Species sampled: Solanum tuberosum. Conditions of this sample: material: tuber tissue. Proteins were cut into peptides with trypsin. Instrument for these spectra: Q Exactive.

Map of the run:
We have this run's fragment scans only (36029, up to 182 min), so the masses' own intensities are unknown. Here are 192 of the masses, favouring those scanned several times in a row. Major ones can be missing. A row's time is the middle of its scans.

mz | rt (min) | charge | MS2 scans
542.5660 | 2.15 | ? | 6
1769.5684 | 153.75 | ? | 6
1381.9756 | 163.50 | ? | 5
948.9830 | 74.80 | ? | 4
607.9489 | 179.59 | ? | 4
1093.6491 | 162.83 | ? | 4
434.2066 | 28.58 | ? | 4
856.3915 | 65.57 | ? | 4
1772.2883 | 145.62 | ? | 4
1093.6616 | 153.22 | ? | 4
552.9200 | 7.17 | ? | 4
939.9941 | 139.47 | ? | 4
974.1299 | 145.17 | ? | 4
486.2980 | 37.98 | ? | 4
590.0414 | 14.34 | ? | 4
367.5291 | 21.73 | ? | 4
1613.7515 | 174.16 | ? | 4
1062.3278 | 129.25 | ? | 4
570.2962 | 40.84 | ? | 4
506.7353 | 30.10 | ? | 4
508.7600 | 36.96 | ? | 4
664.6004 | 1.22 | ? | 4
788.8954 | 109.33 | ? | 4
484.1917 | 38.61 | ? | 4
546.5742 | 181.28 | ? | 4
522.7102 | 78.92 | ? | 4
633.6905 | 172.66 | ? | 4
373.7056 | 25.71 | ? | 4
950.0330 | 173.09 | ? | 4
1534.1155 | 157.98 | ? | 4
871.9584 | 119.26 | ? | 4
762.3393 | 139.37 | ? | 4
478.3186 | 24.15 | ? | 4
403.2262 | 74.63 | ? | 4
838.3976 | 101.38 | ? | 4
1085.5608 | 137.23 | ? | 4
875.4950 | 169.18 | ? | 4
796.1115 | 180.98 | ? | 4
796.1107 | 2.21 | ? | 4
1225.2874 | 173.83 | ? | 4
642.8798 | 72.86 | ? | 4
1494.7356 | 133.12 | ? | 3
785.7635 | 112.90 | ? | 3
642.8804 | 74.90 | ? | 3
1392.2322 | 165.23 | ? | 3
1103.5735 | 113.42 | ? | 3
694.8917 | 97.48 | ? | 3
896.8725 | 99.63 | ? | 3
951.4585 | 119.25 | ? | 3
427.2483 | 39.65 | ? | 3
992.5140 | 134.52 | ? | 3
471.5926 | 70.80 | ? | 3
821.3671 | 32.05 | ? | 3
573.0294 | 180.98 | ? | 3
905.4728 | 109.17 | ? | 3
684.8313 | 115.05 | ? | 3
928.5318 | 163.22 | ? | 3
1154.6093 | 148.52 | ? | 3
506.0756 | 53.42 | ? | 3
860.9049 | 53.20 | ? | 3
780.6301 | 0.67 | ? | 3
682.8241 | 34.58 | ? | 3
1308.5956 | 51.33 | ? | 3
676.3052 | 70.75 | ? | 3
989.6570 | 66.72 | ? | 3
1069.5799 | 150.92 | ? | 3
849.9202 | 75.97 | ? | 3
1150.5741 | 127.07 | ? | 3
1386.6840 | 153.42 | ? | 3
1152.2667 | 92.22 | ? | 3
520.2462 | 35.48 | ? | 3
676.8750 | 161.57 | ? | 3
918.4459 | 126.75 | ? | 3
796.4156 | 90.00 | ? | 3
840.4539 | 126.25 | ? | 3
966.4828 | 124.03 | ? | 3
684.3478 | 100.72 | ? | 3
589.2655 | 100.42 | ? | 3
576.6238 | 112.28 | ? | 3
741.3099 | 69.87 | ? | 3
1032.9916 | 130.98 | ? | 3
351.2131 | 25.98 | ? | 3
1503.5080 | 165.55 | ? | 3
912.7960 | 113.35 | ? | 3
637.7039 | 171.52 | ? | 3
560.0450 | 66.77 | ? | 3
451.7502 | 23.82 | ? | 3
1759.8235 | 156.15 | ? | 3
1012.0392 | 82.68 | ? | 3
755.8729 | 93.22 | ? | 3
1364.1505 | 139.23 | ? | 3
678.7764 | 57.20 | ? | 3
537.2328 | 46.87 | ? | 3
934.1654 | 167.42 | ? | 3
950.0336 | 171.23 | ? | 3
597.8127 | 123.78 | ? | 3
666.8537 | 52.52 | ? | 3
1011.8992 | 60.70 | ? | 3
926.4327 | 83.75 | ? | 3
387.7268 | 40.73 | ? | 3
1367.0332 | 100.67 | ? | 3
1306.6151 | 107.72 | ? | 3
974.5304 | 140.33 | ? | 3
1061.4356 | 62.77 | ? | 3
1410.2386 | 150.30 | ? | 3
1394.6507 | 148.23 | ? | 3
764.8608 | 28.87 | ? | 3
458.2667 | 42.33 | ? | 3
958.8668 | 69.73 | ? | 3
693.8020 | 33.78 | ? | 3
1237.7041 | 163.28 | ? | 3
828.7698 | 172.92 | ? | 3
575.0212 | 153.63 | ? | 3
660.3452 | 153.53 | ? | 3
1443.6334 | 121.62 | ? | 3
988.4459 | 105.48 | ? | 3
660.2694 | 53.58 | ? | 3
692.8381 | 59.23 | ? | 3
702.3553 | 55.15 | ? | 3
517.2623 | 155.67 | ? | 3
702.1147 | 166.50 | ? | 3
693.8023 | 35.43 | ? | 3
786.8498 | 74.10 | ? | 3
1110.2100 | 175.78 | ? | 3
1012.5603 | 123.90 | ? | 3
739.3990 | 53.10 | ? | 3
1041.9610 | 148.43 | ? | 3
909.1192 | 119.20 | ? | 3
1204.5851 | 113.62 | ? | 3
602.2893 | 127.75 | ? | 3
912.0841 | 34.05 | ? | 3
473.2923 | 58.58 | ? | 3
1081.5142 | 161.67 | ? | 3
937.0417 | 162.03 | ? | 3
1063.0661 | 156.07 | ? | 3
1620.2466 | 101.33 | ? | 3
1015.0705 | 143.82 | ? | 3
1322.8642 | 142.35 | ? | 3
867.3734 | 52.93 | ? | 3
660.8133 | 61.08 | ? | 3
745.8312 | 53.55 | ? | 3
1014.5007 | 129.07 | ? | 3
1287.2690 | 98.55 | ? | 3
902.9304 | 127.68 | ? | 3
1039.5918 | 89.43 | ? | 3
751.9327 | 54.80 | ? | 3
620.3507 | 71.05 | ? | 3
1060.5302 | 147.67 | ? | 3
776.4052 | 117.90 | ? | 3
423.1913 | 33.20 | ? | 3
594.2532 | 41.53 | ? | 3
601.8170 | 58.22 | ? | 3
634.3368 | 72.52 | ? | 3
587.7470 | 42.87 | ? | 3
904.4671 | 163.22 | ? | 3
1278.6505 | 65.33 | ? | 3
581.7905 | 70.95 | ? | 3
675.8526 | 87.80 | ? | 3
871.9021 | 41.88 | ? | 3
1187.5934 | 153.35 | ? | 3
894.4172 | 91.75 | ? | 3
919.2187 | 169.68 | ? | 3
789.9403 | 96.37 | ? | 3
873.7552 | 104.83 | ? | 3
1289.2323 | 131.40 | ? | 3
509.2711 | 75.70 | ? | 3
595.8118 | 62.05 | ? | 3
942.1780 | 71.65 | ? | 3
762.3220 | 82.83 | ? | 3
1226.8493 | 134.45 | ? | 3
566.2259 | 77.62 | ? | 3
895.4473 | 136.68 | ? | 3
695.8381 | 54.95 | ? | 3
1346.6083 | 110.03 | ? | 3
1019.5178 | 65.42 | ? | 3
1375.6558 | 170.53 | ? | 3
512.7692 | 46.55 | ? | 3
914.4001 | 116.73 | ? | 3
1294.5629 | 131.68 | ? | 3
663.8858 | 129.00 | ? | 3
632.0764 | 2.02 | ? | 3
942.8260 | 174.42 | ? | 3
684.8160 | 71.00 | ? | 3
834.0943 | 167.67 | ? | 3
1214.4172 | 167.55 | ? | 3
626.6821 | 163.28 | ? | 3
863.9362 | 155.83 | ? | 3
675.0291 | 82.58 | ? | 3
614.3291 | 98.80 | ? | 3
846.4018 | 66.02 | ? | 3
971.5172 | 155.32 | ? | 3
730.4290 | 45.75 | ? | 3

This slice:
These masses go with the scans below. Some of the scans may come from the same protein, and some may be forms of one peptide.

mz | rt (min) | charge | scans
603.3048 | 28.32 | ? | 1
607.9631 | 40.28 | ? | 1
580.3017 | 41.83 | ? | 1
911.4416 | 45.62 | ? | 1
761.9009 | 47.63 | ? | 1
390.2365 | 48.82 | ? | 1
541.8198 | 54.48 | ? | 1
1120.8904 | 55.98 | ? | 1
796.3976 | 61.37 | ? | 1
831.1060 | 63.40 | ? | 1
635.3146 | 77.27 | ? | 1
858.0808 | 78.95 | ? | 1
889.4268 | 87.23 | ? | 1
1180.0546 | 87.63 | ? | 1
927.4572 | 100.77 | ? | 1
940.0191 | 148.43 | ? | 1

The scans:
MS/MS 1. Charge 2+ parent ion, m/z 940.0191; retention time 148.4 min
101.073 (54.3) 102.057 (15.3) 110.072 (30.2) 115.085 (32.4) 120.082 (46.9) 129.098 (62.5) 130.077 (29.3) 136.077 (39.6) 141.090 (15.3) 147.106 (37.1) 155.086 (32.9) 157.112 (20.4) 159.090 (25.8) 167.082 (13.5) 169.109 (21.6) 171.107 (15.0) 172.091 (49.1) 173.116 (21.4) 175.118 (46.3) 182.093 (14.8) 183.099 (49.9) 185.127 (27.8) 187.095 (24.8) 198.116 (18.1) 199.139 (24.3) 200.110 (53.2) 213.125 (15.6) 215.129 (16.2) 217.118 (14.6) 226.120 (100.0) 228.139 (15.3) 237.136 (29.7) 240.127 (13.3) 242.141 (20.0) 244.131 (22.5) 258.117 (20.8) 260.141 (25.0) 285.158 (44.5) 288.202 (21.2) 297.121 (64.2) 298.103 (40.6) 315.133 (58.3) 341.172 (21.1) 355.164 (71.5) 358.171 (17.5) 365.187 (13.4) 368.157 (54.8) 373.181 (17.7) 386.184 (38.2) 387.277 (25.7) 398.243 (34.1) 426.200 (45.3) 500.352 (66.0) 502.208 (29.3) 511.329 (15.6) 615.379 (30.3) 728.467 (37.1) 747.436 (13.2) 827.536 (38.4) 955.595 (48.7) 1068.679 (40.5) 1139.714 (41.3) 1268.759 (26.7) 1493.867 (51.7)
Peptide call: QADAPQEALQVLDIVLR (confidence 0.99)
Identified fragments:
* 101.073 = a1
* 175.118 = y1
* 182.093 = b2-H2O
* 288.202 = y2
* 297.121 = b3-H2O
* 298.103 = b3-NH3
* 315.133 = b3
* 355.164 = PQE internal
* 368.157 = b4-H2O
* 426.200 = APQE internal
* 500.352 = y4
* 615.379 = y5
* 728.467 = y6
* 747.436 = y13^2
* 827.536 = y7
* 955.595 = y8
* 1068.679 = y9
* 1139.714 = y10
* 1268.759 = y11
* 1493.867 = y13

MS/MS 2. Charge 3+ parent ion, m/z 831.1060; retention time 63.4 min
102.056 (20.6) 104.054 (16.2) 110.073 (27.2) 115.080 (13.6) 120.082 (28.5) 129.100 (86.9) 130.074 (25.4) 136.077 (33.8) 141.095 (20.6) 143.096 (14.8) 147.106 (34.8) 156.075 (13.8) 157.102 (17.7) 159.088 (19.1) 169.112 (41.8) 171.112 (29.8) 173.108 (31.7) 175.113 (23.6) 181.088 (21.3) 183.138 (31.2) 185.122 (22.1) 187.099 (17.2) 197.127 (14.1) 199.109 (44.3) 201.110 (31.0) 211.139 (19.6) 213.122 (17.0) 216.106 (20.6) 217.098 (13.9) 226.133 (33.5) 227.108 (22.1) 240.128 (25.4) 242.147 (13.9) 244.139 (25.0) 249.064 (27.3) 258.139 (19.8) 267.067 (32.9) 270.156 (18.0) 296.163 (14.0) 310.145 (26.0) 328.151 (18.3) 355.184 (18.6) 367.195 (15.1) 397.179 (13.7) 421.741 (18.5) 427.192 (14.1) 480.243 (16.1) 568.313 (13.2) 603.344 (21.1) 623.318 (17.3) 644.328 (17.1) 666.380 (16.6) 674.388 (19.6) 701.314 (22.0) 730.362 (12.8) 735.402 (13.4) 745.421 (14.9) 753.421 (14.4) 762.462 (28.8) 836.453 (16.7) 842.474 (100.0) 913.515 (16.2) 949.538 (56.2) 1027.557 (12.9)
Peptide call: LPPTASVSPVPTESTNAPAAGSAIQK (confidence 0.90)
Identified fragments:
* 102.056 = immonium E
* 421.741 = y9^2
* 603.344 = y6
* 666.380 = b7
* 674.388 = y7
* 735.402 = b8-H2O
* 745.421 = y8
* 753.421 = b8
* 842.474 = y9
* 913.515 = y10
* 949.538 = b10
* 1027.557 = y11

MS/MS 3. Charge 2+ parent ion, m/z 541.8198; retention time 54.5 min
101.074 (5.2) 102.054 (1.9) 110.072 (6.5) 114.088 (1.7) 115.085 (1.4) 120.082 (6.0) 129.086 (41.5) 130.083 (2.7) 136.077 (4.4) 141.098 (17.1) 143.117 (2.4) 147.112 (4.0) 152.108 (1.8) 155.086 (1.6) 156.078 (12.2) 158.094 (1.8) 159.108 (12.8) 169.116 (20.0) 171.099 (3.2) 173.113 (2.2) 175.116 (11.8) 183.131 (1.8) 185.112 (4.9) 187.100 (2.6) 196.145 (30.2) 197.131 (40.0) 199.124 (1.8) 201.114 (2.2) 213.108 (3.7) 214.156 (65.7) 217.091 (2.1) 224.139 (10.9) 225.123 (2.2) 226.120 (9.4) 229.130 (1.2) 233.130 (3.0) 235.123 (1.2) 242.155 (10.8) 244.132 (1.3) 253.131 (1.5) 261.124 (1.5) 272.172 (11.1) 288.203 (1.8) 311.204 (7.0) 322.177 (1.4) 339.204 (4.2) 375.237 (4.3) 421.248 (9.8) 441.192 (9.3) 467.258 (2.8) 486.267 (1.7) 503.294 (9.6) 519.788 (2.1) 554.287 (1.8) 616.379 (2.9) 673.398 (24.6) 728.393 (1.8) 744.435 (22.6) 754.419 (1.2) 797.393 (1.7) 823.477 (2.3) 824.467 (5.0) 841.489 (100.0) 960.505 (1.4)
Peptide call: QIPAGIQSIR (confidence 0.99)
Identified fragments:
* 158.094 = y1-NH3
* 214.156 = a2
* 224.139 = b2-H2O
* 225.123 = b2-NH3
* 226.120 = PAG internal
* 288.203 = y2
* 311.204 = a3
* 322.177 = b3-NH3
* 339.204 = b3
* 375.237 = y3
* 421.248 = y8^2
* 467.258 = b5
* 486.267 = y4-NH3
* 503.294 = y4
* 616.379 = y5
* 673.398 = y6
* 744.435 = y7
* 823.477 = y8-H2O
* 824.467 = y8-NH3
* 841.489 = y8

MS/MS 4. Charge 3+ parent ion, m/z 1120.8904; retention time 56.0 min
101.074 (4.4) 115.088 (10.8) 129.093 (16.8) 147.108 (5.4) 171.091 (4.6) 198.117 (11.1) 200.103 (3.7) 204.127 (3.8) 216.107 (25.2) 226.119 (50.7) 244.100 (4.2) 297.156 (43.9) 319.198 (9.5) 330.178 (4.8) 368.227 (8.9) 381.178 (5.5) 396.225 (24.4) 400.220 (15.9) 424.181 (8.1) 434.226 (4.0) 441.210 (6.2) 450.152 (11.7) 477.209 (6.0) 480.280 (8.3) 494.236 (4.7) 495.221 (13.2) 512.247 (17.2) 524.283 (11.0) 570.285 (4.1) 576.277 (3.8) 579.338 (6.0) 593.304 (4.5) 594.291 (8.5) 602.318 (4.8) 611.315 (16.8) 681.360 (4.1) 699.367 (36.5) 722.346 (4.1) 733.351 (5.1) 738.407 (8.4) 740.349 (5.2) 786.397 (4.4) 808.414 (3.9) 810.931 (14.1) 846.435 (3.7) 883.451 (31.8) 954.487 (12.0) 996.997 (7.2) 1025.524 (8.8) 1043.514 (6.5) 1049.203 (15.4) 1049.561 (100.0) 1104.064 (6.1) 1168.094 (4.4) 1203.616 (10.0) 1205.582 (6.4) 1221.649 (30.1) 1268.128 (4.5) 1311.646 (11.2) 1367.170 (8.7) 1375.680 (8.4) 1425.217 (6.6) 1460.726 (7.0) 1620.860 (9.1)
Peptide call: TNPQAVQSEAQTINEEPSSKPVAAPSPPADATK (confidence 0.99)
Identified fragments:
* 200.103 = QA internal
* 226.119 = PQ internal
* 297.156 = PQA internal
* 319.198 = y3
* 381.178 = PPAD internal
* 396.225 = PQAV internal
* 400.220 = PSSK internal
* 424.181 = b4-NH3
* 434.226 = y4
* 441.210 = b4
* 494.236 = b5-H2O
* 495.221 = b5-NH3
* 512.247 = b5
* 524.283 = PQAVQ internal
* 593.304 = b6-H2O
* 594.291 = b6-NH3
* 602.318 = y6
* 611.315 = b6
* 681.360 = y7-H2O
* 699.367 = y7
* 722.346 = b7-NH3
* 786.397 = y8
* 810.931 = y17^2
* 883.451 = y9
* 954.487 = y10
* 996.997 = y20^2
* 1025.524 = y11
* 1104.064 = y22^2
* 1168.094 = y23^2
* 1203.616 = y24^2
* 1221.649 = y13
* 1268.128 = y25^2
* 1311.646 = y26^2
* 1367.170 = y27-NH3^2
* 1375.680 = y27^2
* 1425.217 = y28^2
* 1460.726 = y29^2
* 1620.860 = y17

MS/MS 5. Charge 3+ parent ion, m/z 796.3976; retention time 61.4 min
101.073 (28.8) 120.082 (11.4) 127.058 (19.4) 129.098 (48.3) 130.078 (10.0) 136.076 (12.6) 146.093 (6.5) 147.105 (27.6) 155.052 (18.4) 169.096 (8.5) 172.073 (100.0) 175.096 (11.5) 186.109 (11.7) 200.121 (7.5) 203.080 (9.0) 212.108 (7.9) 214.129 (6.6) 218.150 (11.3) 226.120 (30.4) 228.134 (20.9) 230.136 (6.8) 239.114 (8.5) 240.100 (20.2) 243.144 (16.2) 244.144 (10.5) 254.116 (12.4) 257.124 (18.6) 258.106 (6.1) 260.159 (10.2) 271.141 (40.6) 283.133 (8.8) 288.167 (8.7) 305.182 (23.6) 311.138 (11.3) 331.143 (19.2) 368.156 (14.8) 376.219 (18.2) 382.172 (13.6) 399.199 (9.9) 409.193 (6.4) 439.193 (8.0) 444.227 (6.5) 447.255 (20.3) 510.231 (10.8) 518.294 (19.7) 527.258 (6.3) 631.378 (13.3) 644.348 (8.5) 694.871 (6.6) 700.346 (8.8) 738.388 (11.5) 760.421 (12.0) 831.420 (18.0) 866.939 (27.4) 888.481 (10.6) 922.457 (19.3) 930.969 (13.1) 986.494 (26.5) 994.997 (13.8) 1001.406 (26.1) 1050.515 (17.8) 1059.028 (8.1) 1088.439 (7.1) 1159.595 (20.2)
Peptide call: GNVQQQAADSTKGDVQELAAASAK (confidence 0.99)
Identified fragments:
* 172.073 = b2
* 218.150 = y2
* 228.134 = VQ internal
* 240.100 = QE-H2O internal
* 243.144 = a3
* 254.116 = b3-NH3
* 257.124 = QQ internal
* 258.106 = QE internal
* 271.141 = b3
* 305.182 = y3
* 376.219 = y4
* 382.172 = b4-NH3
* 399.199 = b4
* 447.255 = y5
* 510.231 = b5-NH3
* 518.294 = y6
* 527.258 = b5
* 631.378 = y7
* 644.348 = y13^2
* 694.871 = y14^2
* 738.388 = y15^2
* 760.421 = y8
* 831.420 = y17^2
* 866.939 = y18^2
* 888.481 = y9
* 922.457 = y19-NH3^2
* 930.969 = y19^2
* 986.494 = y20-NH3^2
* 994.997 = y20^2
* 1050.515 = y21-NH3^2
* 1059.028 = y21^2
* 1159.595 = y12

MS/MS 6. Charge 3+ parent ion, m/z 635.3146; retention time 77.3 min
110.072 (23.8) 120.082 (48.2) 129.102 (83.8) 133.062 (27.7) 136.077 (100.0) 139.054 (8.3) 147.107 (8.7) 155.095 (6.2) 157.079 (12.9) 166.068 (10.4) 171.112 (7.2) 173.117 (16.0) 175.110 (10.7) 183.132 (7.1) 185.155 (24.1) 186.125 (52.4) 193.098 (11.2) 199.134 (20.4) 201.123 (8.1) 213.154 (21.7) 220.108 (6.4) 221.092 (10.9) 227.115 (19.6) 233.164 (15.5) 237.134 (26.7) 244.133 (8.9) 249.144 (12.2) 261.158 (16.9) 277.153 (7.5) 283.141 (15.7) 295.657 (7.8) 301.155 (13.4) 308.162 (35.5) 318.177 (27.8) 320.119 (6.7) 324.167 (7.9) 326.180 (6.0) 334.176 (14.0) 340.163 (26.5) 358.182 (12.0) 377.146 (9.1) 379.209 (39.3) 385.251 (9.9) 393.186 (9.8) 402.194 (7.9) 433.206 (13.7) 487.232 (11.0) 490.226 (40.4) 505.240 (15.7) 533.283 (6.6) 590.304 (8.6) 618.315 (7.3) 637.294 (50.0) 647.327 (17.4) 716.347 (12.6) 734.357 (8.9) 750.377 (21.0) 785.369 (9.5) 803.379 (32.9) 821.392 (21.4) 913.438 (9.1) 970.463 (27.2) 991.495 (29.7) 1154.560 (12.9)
Peptide call: VHAAPGGGSSLGYLFGDGKN (confidence 0.99)
Identified fragments:
* 110.072 = immonium H
* 120.082 = immonium F
* 133.062 = y1
* 136.077 = immonium Y
* 171.112 = LG internal
* 186.125 = GK internal
* 193.098 = GY-CO internal
* 201.123 = SL internal
* 221.092 = GY internal
* 237.134 = b2
* 244.133 = y2-NH3
* 261.158 = y2
* 277.153 = YL internal
* 283.141 = APGG internal
* 295.657 = b7^2
* 318.177 = y3
* 324.167 = b8^2
* 334.176 = LGY internal
* 377.146 = FGDG internal
* 379.209 = b4
* 402.194 = b10-H2O^2
* 433.206 = y4
* 490.226 = y5
* 533.283 = b6
* 590.304 = b7
* 637.294 = y6
* 647.327 = b8
* 716.347 = b9-H2O
* 734.357 = b9
* 750.377 = y7
* 803.379 = b10-H2O
* 821.392 = b10
* 913.438 = y8
* 970.463 = y9
* 991.495 = b12
* 1154.560 = b13

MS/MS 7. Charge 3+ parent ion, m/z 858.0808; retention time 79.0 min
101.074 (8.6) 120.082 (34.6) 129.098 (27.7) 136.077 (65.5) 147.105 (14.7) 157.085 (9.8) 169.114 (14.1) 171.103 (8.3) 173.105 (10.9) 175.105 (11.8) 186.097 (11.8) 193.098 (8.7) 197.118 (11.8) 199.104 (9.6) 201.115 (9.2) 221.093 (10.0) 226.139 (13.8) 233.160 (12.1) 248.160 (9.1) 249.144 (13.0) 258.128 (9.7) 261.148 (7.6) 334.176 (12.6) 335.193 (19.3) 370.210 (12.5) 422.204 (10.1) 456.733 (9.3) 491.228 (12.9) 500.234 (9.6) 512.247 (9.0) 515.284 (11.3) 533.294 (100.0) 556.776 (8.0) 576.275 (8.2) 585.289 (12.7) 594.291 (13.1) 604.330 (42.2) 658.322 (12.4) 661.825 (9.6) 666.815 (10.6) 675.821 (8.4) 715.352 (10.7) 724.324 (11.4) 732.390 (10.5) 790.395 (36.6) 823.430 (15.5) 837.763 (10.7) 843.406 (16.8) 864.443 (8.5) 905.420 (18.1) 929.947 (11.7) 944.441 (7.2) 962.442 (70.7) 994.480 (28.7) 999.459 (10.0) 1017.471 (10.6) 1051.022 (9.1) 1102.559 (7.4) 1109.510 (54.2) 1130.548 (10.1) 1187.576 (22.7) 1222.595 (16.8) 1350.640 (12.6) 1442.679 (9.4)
Peptide call: GRGVSSGGGQSSLGYLFGDGEAPTSTK (confidence 0.99)
Identified fragments:
* 120.082 = immonium F
* 136.077 = immonium Y
* 193.098 = GY-CO internal
* 221.093 = GY internal
* 248.160 = y2
* 334.176 = LGY internal
* 335.193 = y3
* 422.204 = b10^2
* 500.234 = b12-H2O^2
* 515.284 = y5-H2O
* 533.294 = y5
* 556.776 = b13-H2O^2
* 585.289 = b14-H2O^2
* 594.291 = b14^2
* 604.330 = y6
* 658.322 = b8
* 666.815 = b15-H2O^2
* 675.821 = b15^2
* 715.352 = b9
* 790.395 = y8
* 843.406 = b10
* 905.420 = y9
* 962.442 = y10
* 999.459 = b12-H2O
* 1017.471 = b12
* 1102.559 = a13
* 1109.510 = y11
* 1130.548 = b13
* 1187.576 = b14
* 1222.595 = y12
* 1350.640 = b15
* 1442.679 = y14

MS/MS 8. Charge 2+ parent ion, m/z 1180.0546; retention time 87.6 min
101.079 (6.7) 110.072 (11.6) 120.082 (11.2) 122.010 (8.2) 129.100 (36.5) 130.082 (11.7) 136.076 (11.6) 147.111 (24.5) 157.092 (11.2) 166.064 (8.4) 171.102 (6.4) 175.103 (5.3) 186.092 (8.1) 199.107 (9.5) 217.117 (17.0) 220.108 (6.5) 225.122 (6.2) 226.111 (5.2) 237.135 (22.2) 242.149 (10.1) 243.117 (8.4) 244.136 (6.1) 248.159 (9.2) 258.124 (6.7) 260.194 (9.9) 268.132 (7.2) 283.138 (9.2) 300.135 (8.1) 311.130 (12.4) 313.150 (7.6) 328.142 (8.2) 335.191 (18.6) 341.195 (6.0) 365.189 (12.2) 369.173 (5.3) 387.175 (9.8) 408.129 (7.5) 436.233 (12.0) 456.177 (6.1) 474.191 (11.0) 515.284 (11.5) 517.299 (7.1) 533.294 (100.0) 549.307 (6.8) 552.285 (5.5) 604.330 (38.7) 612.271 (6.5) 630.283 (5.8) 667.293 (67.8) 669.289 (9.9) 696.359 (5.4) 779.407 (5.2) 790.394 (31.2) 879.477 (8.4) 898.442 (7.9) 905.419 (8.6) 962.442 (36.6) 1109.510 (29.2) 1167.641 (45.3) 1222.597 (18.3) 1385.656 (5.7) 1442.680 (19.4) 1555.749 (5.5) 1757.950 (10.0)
Against scan 7, the neutral mass is about 213.13 Da lighter. The peaks in common include scan 7's y5, y6, y8, y9, y10, y11, y12 and y14. Shifted by that mass: scan 7's b10 to 630.283 (b8 here).
Peptide call: GVSSGGGQSSLGYLFGDGEAPTSTK (confidence 0.99)
Identified fragments:
* 120.082 = immonium F
* 129.100 = a2
* 136.076 = immonium Y
* 147.111 = y1
* 199.107 = PT internal
* 248.159 = y2
* 313.150 = b4-H2O
* 335.191 = y3
* 515.284 = y5-H2O
* 533.294 = y5
* 604.330 = y6
* 612.271 = b8-H2O
* 630.283 = b8
* 790.394 = y8
* 905.419 = y9
* 962.442 = y10
* 1109.510 = y11
* 1222.597 = y12
* 1385.656 = y13
* 1442.680 = y14
* 1555.749 = y15

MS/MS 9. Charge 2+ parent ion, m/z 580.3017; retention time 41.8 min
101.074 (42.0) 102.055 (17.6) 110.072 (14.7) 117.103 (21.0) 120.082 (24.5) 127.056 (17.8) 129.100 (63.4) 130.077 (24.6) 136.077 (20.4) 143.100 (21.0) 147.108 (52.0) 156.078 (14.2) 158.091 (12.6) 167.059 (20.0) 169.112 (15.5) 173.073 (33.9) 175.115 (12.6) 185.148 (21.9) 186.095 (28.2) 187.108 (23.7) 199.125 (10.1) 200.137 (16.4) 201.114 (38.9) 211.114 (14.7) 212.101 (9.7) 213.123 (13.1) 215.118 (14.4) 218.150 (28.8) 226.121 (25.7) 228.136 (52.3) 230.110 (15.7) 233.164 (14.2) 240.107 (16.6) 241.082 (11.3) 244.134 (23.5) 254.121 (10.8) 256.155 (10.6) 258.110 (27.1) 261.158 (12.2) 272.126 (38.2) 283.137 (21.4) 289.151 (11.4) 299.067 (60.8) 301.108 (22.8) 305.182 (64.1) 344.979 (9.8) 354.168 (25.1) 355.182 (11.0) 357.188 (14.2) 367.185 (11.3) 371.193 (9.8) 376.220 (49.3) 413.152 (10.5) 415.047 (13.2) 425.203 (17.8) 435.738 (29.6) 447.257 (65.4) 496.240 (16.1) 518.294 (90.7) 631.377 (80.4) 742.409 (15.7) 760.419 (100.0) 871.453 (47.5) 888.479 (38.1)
Compared with scan 5, the neutral mass is about 1227.58 Da lighter. The peaks in common include scan 5's y2, y3, y4, y5, y6, y7, y8 and y9.
Peptide call: GDVQELAAASAK (confidence 0.99)
Identified fragments:
* 102.055 = immonium E
* 218.150 = y2
* 272.126 = b3
* 305.182 = y3
* 371.193 = QEL internal
* 376.220 = y4
* 435.738 = y9-H2O^2
* 447.257 = y5
* 518.294 = y6
* 631.377 = y7
* 742.409 = y8-H2O
* 760.419 = y8
* 871.453 = y9-NH3
* 888.479 = y9

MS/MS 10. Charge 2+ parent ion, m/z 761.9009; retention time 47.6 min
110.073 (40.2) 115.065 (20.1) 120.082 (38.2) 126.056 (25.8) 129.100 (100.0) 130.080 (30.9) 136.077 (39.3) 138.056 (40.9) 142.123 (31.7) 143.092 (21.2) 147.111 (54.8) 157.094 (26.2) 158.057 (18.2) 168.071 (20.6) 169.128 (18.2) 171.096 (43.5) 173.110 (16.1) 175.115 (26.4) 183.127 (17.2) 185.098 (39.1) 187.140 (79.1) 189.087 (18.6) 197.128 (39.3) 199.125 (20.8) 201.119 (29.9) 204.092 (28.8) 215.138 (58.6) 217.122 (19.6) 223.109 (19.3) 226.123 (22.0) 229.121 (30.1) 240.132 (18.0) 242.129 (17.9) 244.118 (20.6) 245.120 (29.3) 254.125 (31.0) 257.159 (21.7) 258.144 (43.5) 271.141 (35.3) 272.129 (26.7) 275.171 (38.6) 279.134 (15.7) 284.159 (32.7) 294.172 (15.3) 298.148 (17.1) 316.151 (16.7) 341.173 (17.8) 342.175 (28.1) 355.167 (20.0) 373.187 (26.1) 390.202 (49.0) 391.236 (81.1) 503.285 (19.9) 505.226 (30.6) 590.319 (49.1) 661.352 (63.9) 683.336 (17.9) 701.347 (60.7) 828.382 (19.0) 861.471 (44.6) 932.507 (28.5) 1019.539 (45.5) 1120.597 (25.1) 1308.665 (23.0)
Peptide call: ITSTTSATVASLDQK (confidence 0.99)
Identified fragments:
* 147.111 = y1
* 197.128 = b2-H2O
* 215.138 = b2
* 257.159 = y2-H2O
* 258.144 = y2-NH3
* 275.171 = y2
* 284.159 = b3-H2O
* 316.151 = SLD internal
* 390.202 = y3
* 503.285 = y4
* 590.319 = y5
* 661.352 = y6
* 861.471 = y8
* 932.507 = y9
* 1019.539 = y10
* 1120.597 = y11
* 1308.665 = y13

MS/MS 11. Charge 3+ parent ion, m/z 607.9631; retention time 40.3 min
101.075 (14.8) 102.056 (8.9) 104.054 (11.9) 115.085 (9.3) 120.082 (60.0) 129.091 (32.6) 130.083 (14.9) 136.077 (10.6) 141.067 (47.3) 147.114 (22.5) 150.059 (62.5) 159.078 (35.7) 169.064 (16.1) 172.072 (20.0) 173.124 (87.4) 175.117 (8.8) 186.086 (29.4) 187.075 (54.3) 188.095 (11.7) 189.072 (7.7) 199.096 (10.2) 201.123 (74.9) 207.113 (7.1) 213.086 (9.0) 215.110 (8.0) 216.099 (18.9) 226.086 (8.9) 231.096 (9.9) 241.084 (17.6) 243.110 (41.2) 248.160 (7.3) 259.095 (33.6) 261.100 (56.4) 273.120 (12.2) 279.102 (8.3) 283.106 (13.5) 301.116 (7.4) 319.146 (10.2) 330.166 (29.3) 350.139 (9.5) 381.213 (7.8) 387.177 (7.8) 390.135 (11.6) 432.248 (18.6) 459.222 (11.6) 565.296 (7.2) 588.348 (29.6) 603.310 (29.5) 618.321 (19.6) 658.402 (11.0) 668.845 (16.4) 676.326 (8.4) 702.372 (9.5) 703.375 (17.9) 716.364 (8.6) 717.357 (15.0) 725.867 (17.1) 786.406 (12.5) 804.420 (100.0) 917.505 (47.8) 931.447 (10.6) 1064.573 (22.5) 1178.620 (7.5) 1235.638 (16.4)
Peptide call: ADGQNTGNFITDRPSTK (confidence 0.90) or ADGQNTGNFLTDRPSTK (confidence 0.10)
Identified fragments, taking the likeliest candidate:
* 120.082 = immonium F
* 147.114 = y1
* 159.078 = a2
* 216.099 = a3
* 226.086 = b3-H2O
* 248.160 = y2
* 273.120 = NTG internal
* 301.116 = DGQ internal
* 330.166 = ITD internal
* 432.248 = y4
* 588.348 = y5
* 618.321 = y11^2
* 668.845 = y12^2
* 703.375 = y6
* 717.357 = y13-NH3^2
* 725.867 = y13^2
* 786.406 = y7-H2O
* 804.420 = y7
* 917.505 = y8
* 1064.573 = y9
* 1178.620 = y10
* 1235.638 = y11

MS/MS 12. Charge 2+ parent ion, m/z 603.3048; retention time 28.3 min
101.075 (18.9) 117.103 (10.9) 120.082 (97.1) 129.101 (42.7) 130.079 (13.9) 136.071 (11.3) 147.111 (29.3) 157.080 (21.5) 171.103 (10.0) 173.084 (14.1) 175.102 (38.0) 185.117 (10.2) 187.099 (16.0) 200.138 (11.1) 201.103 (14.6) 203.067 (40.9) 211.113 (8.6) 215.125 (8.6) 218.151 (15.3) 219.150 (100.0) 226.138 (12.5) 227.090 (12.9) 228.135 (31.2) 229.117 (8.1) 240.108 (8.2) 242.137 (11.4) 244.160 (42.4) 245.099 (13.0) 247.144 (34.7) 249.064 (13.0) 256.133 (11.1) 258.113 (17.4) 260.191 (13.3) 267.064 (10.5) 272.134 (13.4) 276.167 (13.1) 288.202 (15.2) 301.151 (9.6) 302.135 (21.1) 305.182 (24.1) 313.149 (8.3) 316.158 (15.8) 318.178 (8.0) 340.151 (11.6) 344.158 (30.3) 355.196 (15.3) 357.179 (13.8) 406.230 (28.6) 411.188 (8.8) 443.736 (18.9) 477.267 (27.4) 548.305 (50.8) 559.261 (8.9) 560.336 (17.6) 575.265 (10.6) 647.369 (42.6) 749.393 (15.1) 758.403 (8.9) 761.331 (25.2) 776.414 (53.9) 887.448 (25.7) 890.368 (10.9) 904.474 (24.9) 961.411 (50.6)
Peptide call: SDVQEVAATSAK (confidence 0.99)
Identified fragments:
* 129.101 = y1-H2O
* 147.111 = y1
* 200.138 = y2-H2O
* 203.067 = b2
* 218.151 = y2
* 302.135 = b3
* 305.182 = y3
* 357.179 = VQE internal
* 406.230 = y4
* 443.736 = y9-H2O^2
* 477.267 = y5
* 548.305 = y6
* 647.369 = y7
* 758.403 = y8-H2O
* 776.414 = y8
* 887.448 = y9-NH3
* 904.474 = y9

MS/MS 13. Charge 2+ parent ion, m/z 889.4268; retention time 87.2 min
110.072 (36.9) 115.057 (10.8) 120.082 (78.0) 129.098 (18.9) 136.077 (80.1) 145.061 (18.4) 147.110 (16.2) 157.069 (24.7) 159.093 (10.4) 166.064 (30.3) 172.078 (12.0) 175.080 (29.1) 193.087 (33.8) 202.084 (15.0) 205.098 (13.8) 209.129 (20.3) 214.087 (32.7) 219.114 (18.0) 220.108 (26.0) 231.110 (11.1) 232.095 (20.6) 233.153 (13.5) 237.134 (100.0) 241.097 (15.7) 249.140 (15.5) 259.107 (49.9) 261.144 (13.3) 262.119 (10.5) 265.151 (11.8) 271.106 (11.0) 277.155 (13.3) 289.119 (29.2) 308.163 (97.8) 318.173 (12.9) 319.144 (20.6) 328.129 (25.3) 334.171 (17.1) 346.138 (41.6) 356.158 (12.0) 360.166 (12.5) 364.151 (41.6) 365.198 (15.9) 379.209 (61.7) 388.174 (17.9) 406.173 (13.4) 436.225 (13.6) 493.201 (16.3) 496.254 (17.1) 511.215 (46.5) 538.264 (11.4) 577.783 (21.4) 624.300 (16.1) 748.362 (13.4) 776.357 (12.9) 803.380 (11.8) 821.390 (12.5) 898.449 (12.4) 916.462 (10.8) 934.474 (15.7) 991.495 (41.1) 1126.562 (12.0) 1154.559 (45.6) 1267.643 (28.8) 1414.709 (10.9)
Peptide call: VHAAPGGGSSLGYLFGGGSS (confidence 0.90)
Identified fragments:
* 110.072 = immonium H
* 120.082 = immonium F
* 136.077 = immonium Y
* 145.061 = GS internal
* 202.084 = GGS internal
* 205.098 = FG internal
* 232.095 = y3-H2O
* 237.134 = b2
* 262.119 = FGG internal
* 277.155 = YL internal
* 346.138 = y5-H2O
* 356.158 = PGGGS internal
* 379.209 = b4
* 493.201 = y6-H2O
* 496.254 = b12^2
* 511.215 = y6
* 577.783 = b13^2
* 624.300 = y7
* 803.380 = b10-H2O
* 821.390 = b10
* 916.462 = b11-H2O
* 934.474 = b11
* 991.495 = b12
* 1126.562 = a13
* 1154.559 = b13
* 1267.643 = b14
* 1414.709 = b15

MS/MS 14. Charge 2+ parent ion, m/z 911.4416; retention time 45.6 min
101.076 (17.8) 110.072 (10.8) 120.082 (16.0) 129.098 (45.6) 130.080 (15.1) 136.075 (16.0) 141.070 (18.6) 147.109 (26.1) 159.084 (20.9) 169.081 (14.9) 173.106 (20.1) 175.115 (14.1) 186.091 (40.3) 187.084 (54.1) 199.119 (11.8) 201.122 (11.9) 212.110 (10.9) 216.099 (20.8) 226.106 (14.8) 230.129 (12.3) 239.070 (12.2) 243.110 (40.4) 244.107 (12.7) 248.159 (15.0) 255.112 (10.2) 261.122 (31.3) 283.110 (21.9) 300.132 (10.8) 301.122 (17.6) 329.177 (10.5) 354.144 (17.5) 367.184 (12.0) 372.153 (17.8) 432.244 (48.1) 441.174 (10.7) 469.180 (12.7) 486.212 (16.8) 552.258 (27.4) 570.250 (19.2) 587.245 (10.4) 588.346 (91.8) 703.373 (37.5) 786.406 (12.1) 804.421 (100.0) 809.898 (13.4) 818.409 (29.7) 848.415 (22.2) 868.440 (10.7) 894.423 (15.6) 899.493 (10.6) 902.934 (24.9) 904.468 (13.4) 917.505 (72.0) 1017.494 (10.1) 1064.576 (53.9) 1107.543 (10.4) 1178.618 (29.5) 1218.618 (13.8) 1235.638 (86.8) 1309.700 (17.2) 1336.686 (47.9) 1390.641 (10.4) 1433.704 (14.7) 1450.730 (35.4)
The same neutral mass as scan 11, in a different charge state, but 5 min later. The peaks in common include scan 11's y4, y5, y6, y7, y8, y9, y10 and y11.
Peptide call: ADGQNTGNFITDRPSTK (confidence 0.90) or ADGQNTGNFLTDRPSTK (confidence 0.10)
Identified fragments, taking the likeliest candidate:
* 120.082 = immonium F
* 216.099 = a3
* 243.110 = QN internal
* 248.159 = y2
* 300.132 = GQN internal
* 354.144 = b4-H2O
* 372.153 = b4
* 432.244 = y4
* 587.245 = b6
* 588.346 = y5
* 703.373 = y6
* 786.406 = y7-H2O
* 804.421 = y7
* 809.898 = y15-NH3^2
* 818.409 = y15^2
* 899.493 = y8-H2O
* 902.934 = precursor-NH3^2
* 917.505 = y8
* 1064.576 = y9
* 1178.618 = y10
* 1218.618 = y11-NH3
* 1235.638 = y11
* 1336.686 = y12
* 1390.641 = b13
* 1433.704 = y13-NH3
* 1450.730 = y13

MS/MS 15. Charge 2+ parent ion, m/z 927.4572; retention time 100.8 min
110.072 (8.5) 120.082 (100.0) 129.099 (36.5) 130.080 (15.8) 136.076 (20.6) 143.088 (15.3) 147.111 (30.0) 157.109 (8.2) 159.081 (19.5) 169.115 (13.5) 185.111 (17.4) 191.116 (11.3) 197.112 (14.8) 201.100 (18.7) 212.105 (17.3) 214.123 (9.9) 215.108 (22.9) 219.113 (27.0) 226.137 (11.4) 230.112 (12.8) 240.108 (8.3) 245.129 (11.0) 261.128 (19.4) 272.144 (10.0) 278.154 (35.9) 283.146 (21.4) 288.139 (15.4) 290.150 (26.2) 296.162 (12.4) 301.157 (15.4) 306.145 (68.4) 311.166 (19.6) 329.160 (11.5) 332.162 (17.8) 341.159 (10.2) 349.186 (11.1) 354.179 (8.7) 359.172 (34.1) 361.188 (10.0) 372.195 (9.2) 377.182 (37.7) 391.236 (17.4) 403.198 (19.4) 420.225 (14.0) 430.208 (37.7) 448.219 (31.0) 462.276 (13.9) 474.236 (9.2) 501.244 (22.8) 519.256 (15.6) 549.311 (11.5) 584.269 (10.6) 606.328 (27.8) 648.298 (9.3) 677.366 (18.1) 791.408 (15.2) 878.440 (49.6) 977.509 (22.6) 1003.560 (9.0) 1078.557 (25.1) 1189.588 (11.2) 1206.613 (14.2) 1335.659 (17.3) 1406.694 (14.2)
Peptide call: SAFAAAEQTVSNAGSAIMK (confidence 0.99)
Identified fragments:
* 120.082 = immonium F
* 147.111 = y1
* 191.116 = AF-CO internal
* 212.105 = QT-H2O internal
* 219.113 = AF internal
* 230.112 = QT internal
* 261.128 = y2-NH3
* 278.154 = y2
* 290.150 = AFA internal
* 306.145 = b3
* 349.186 = a4
* 359.172 = b4-H2O
* 361.188 = AFAA internal
* 377.182 = b4
* 391.236 = y3
* 420.225 = a5
* 430.208 = b5-H2O
* 448.219 = b5
* 462.276 = y4
* 501.244 = b6-H2O
* 519.256 = b6
* 549.311 = y5
* 606.328 = y6
* 648.298 = b7
* 677.366 = y7
* 791.408 = y8
* 878.440 = y9
* 977.509 = y10
* 1078.557 = y11
* 1189.588 = y12-NH3
* 1206.613 = y12
* 1335.659 = y13
* 1406.694 = y14

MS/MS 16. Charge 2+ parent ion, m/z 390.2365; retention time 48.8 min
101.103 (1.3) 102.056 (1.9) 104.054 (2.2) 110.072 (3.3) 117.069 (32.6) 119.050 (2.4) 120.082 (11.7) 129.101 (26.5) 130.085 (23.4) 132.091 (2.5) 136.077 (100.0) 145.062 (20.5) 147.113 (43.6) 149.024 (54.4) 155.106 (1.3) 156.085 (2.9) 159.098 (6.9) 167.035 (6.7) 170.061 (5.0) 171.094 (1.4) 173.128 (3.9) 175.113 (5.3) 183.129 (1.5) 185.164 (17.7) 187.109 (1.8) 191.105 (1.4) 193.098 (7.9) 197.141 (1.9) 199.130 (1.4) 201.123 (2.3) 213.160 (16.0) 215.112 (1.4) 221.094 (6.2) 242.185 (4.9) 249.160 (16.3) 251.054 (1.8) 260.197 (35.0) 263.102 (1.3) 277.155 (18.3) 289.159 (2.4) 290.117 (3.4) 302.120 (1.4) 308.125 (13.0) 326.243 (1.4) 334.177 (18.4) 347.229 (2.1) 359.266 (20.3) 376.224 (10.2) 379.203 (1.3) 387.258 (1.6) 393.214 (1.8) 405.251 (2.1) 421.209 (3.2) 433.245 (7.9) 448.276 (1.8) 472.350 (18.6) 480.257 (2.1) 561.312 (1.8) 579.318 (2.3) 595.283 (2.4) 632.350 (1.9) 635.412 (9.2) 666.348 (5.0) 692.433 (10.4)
Peptide call: SGYIVIK (confidence 0.99)
Identified fragments:
* 129.101 = y1-H2O
* 130.085 = y1-NH3
* 136.077 = immonium Y
* 145.062 = b2
* 147.113 = y1
* 185.164 = IV-CO internal
* 193.098 = GY-CO internal
* 213.160 = IV internal
* 221.094 = GY internal
* 242.185 = y2-H2O
* 249.160 = YI-CO internal
* 260.197 = y2
* 277.155 = YI internal
* 290.117 = b3-H2O
* 308.125 = b3
* 326.243 = IVI internal
* 334.177 = GYI internal
* 359.266 = y3
* 376.224 = YIV internal
* 393.214 = a4
* 421.209 = b4
* 433.245 = GYIV internal
* 472.350 = y4
* 635.412 = y5
* 692.433 = y6

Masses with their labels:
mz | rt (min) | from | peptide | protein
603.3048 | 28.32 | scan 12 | SDVQEVAATSAK | RRM domain-containing protein (A0ABQ7UN42)
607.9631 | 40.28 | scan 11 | ADGQNTGNFITDRPSTK | SP1L (A0ABQ7WTV0)
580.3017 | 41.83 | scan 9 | GDVQELAAASAK | RRM domain-containing protein (A0ABQ7UN42)
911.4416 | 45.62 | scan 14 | ADGQNTGNFITDRPSTK | SP1L (A0ABQ7WTV0)
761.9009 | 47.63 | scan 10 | ITSTTSATVASLDQK | RRM domain-containing protein (A0ABQ7UN42)
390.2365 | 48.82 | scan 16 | SGYIVIK | EIF5A4 (or a close relative)
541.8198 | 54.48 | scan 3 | QIPAGIQSIR | SP1L (A0ABQ7WTV0)
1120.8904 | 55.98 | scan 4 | TNPQAVQSEAQTINEEPSSKPVAAPSPPADATK | SP1L (A0ABQ7WTV0)
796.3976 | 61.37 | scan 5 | GNVQQQAADSTKGDVQELAAASAK | RRM domain-containing protein (A0ABQ7UN42)
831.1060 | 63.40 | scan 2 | LPPTASVSPVPTESTNAPAAGSAIQK | a variant or close relative of RRM domain-containing protein (A0ABQ7UN42)
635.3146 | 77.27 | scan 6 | VHAAPGGGSSLGYLFGDGKN | a variant or close relative of SP1L (A0ABQ7WTV0)
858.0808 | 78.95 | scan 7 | GRGVSSGGGQSSLGYLFGDGEAPTSTK | SP1L (A0ABQ7WTV0)
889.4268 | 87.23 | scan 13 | VHAAPGGGSSLGYLFGGGSS | SP1L (A0ABQ7WTV0)
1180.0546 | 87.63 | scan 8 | GVSSGGGQSSLGYLFGDGEAPTSTK | SP1L (A0ABQ7WTV0)
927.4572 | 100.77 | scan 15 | SAFAAAEQTVSNAGSAIMK | RRM domain-containing protein (A0ABQ7UN42)
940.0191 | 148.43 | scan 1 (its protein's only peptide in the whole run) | QADAPQEALQVLDIVLR | Uncharacterized protein (A0ABQ7VI66) (rests on one peptide)

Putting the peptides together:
- Scans 2, 5, 9, 10, 12 and 15: 6 peptides of RRM domain-containing protein (KY290_030264, A0ABQ7UN42) or of its close relatives.
- Scans 3, 4, 6, 7, 8, 11, 13 and 14: 7 peptides of SP1L (KY290_003757, A0ABQ7WTV0) or of its close relatives.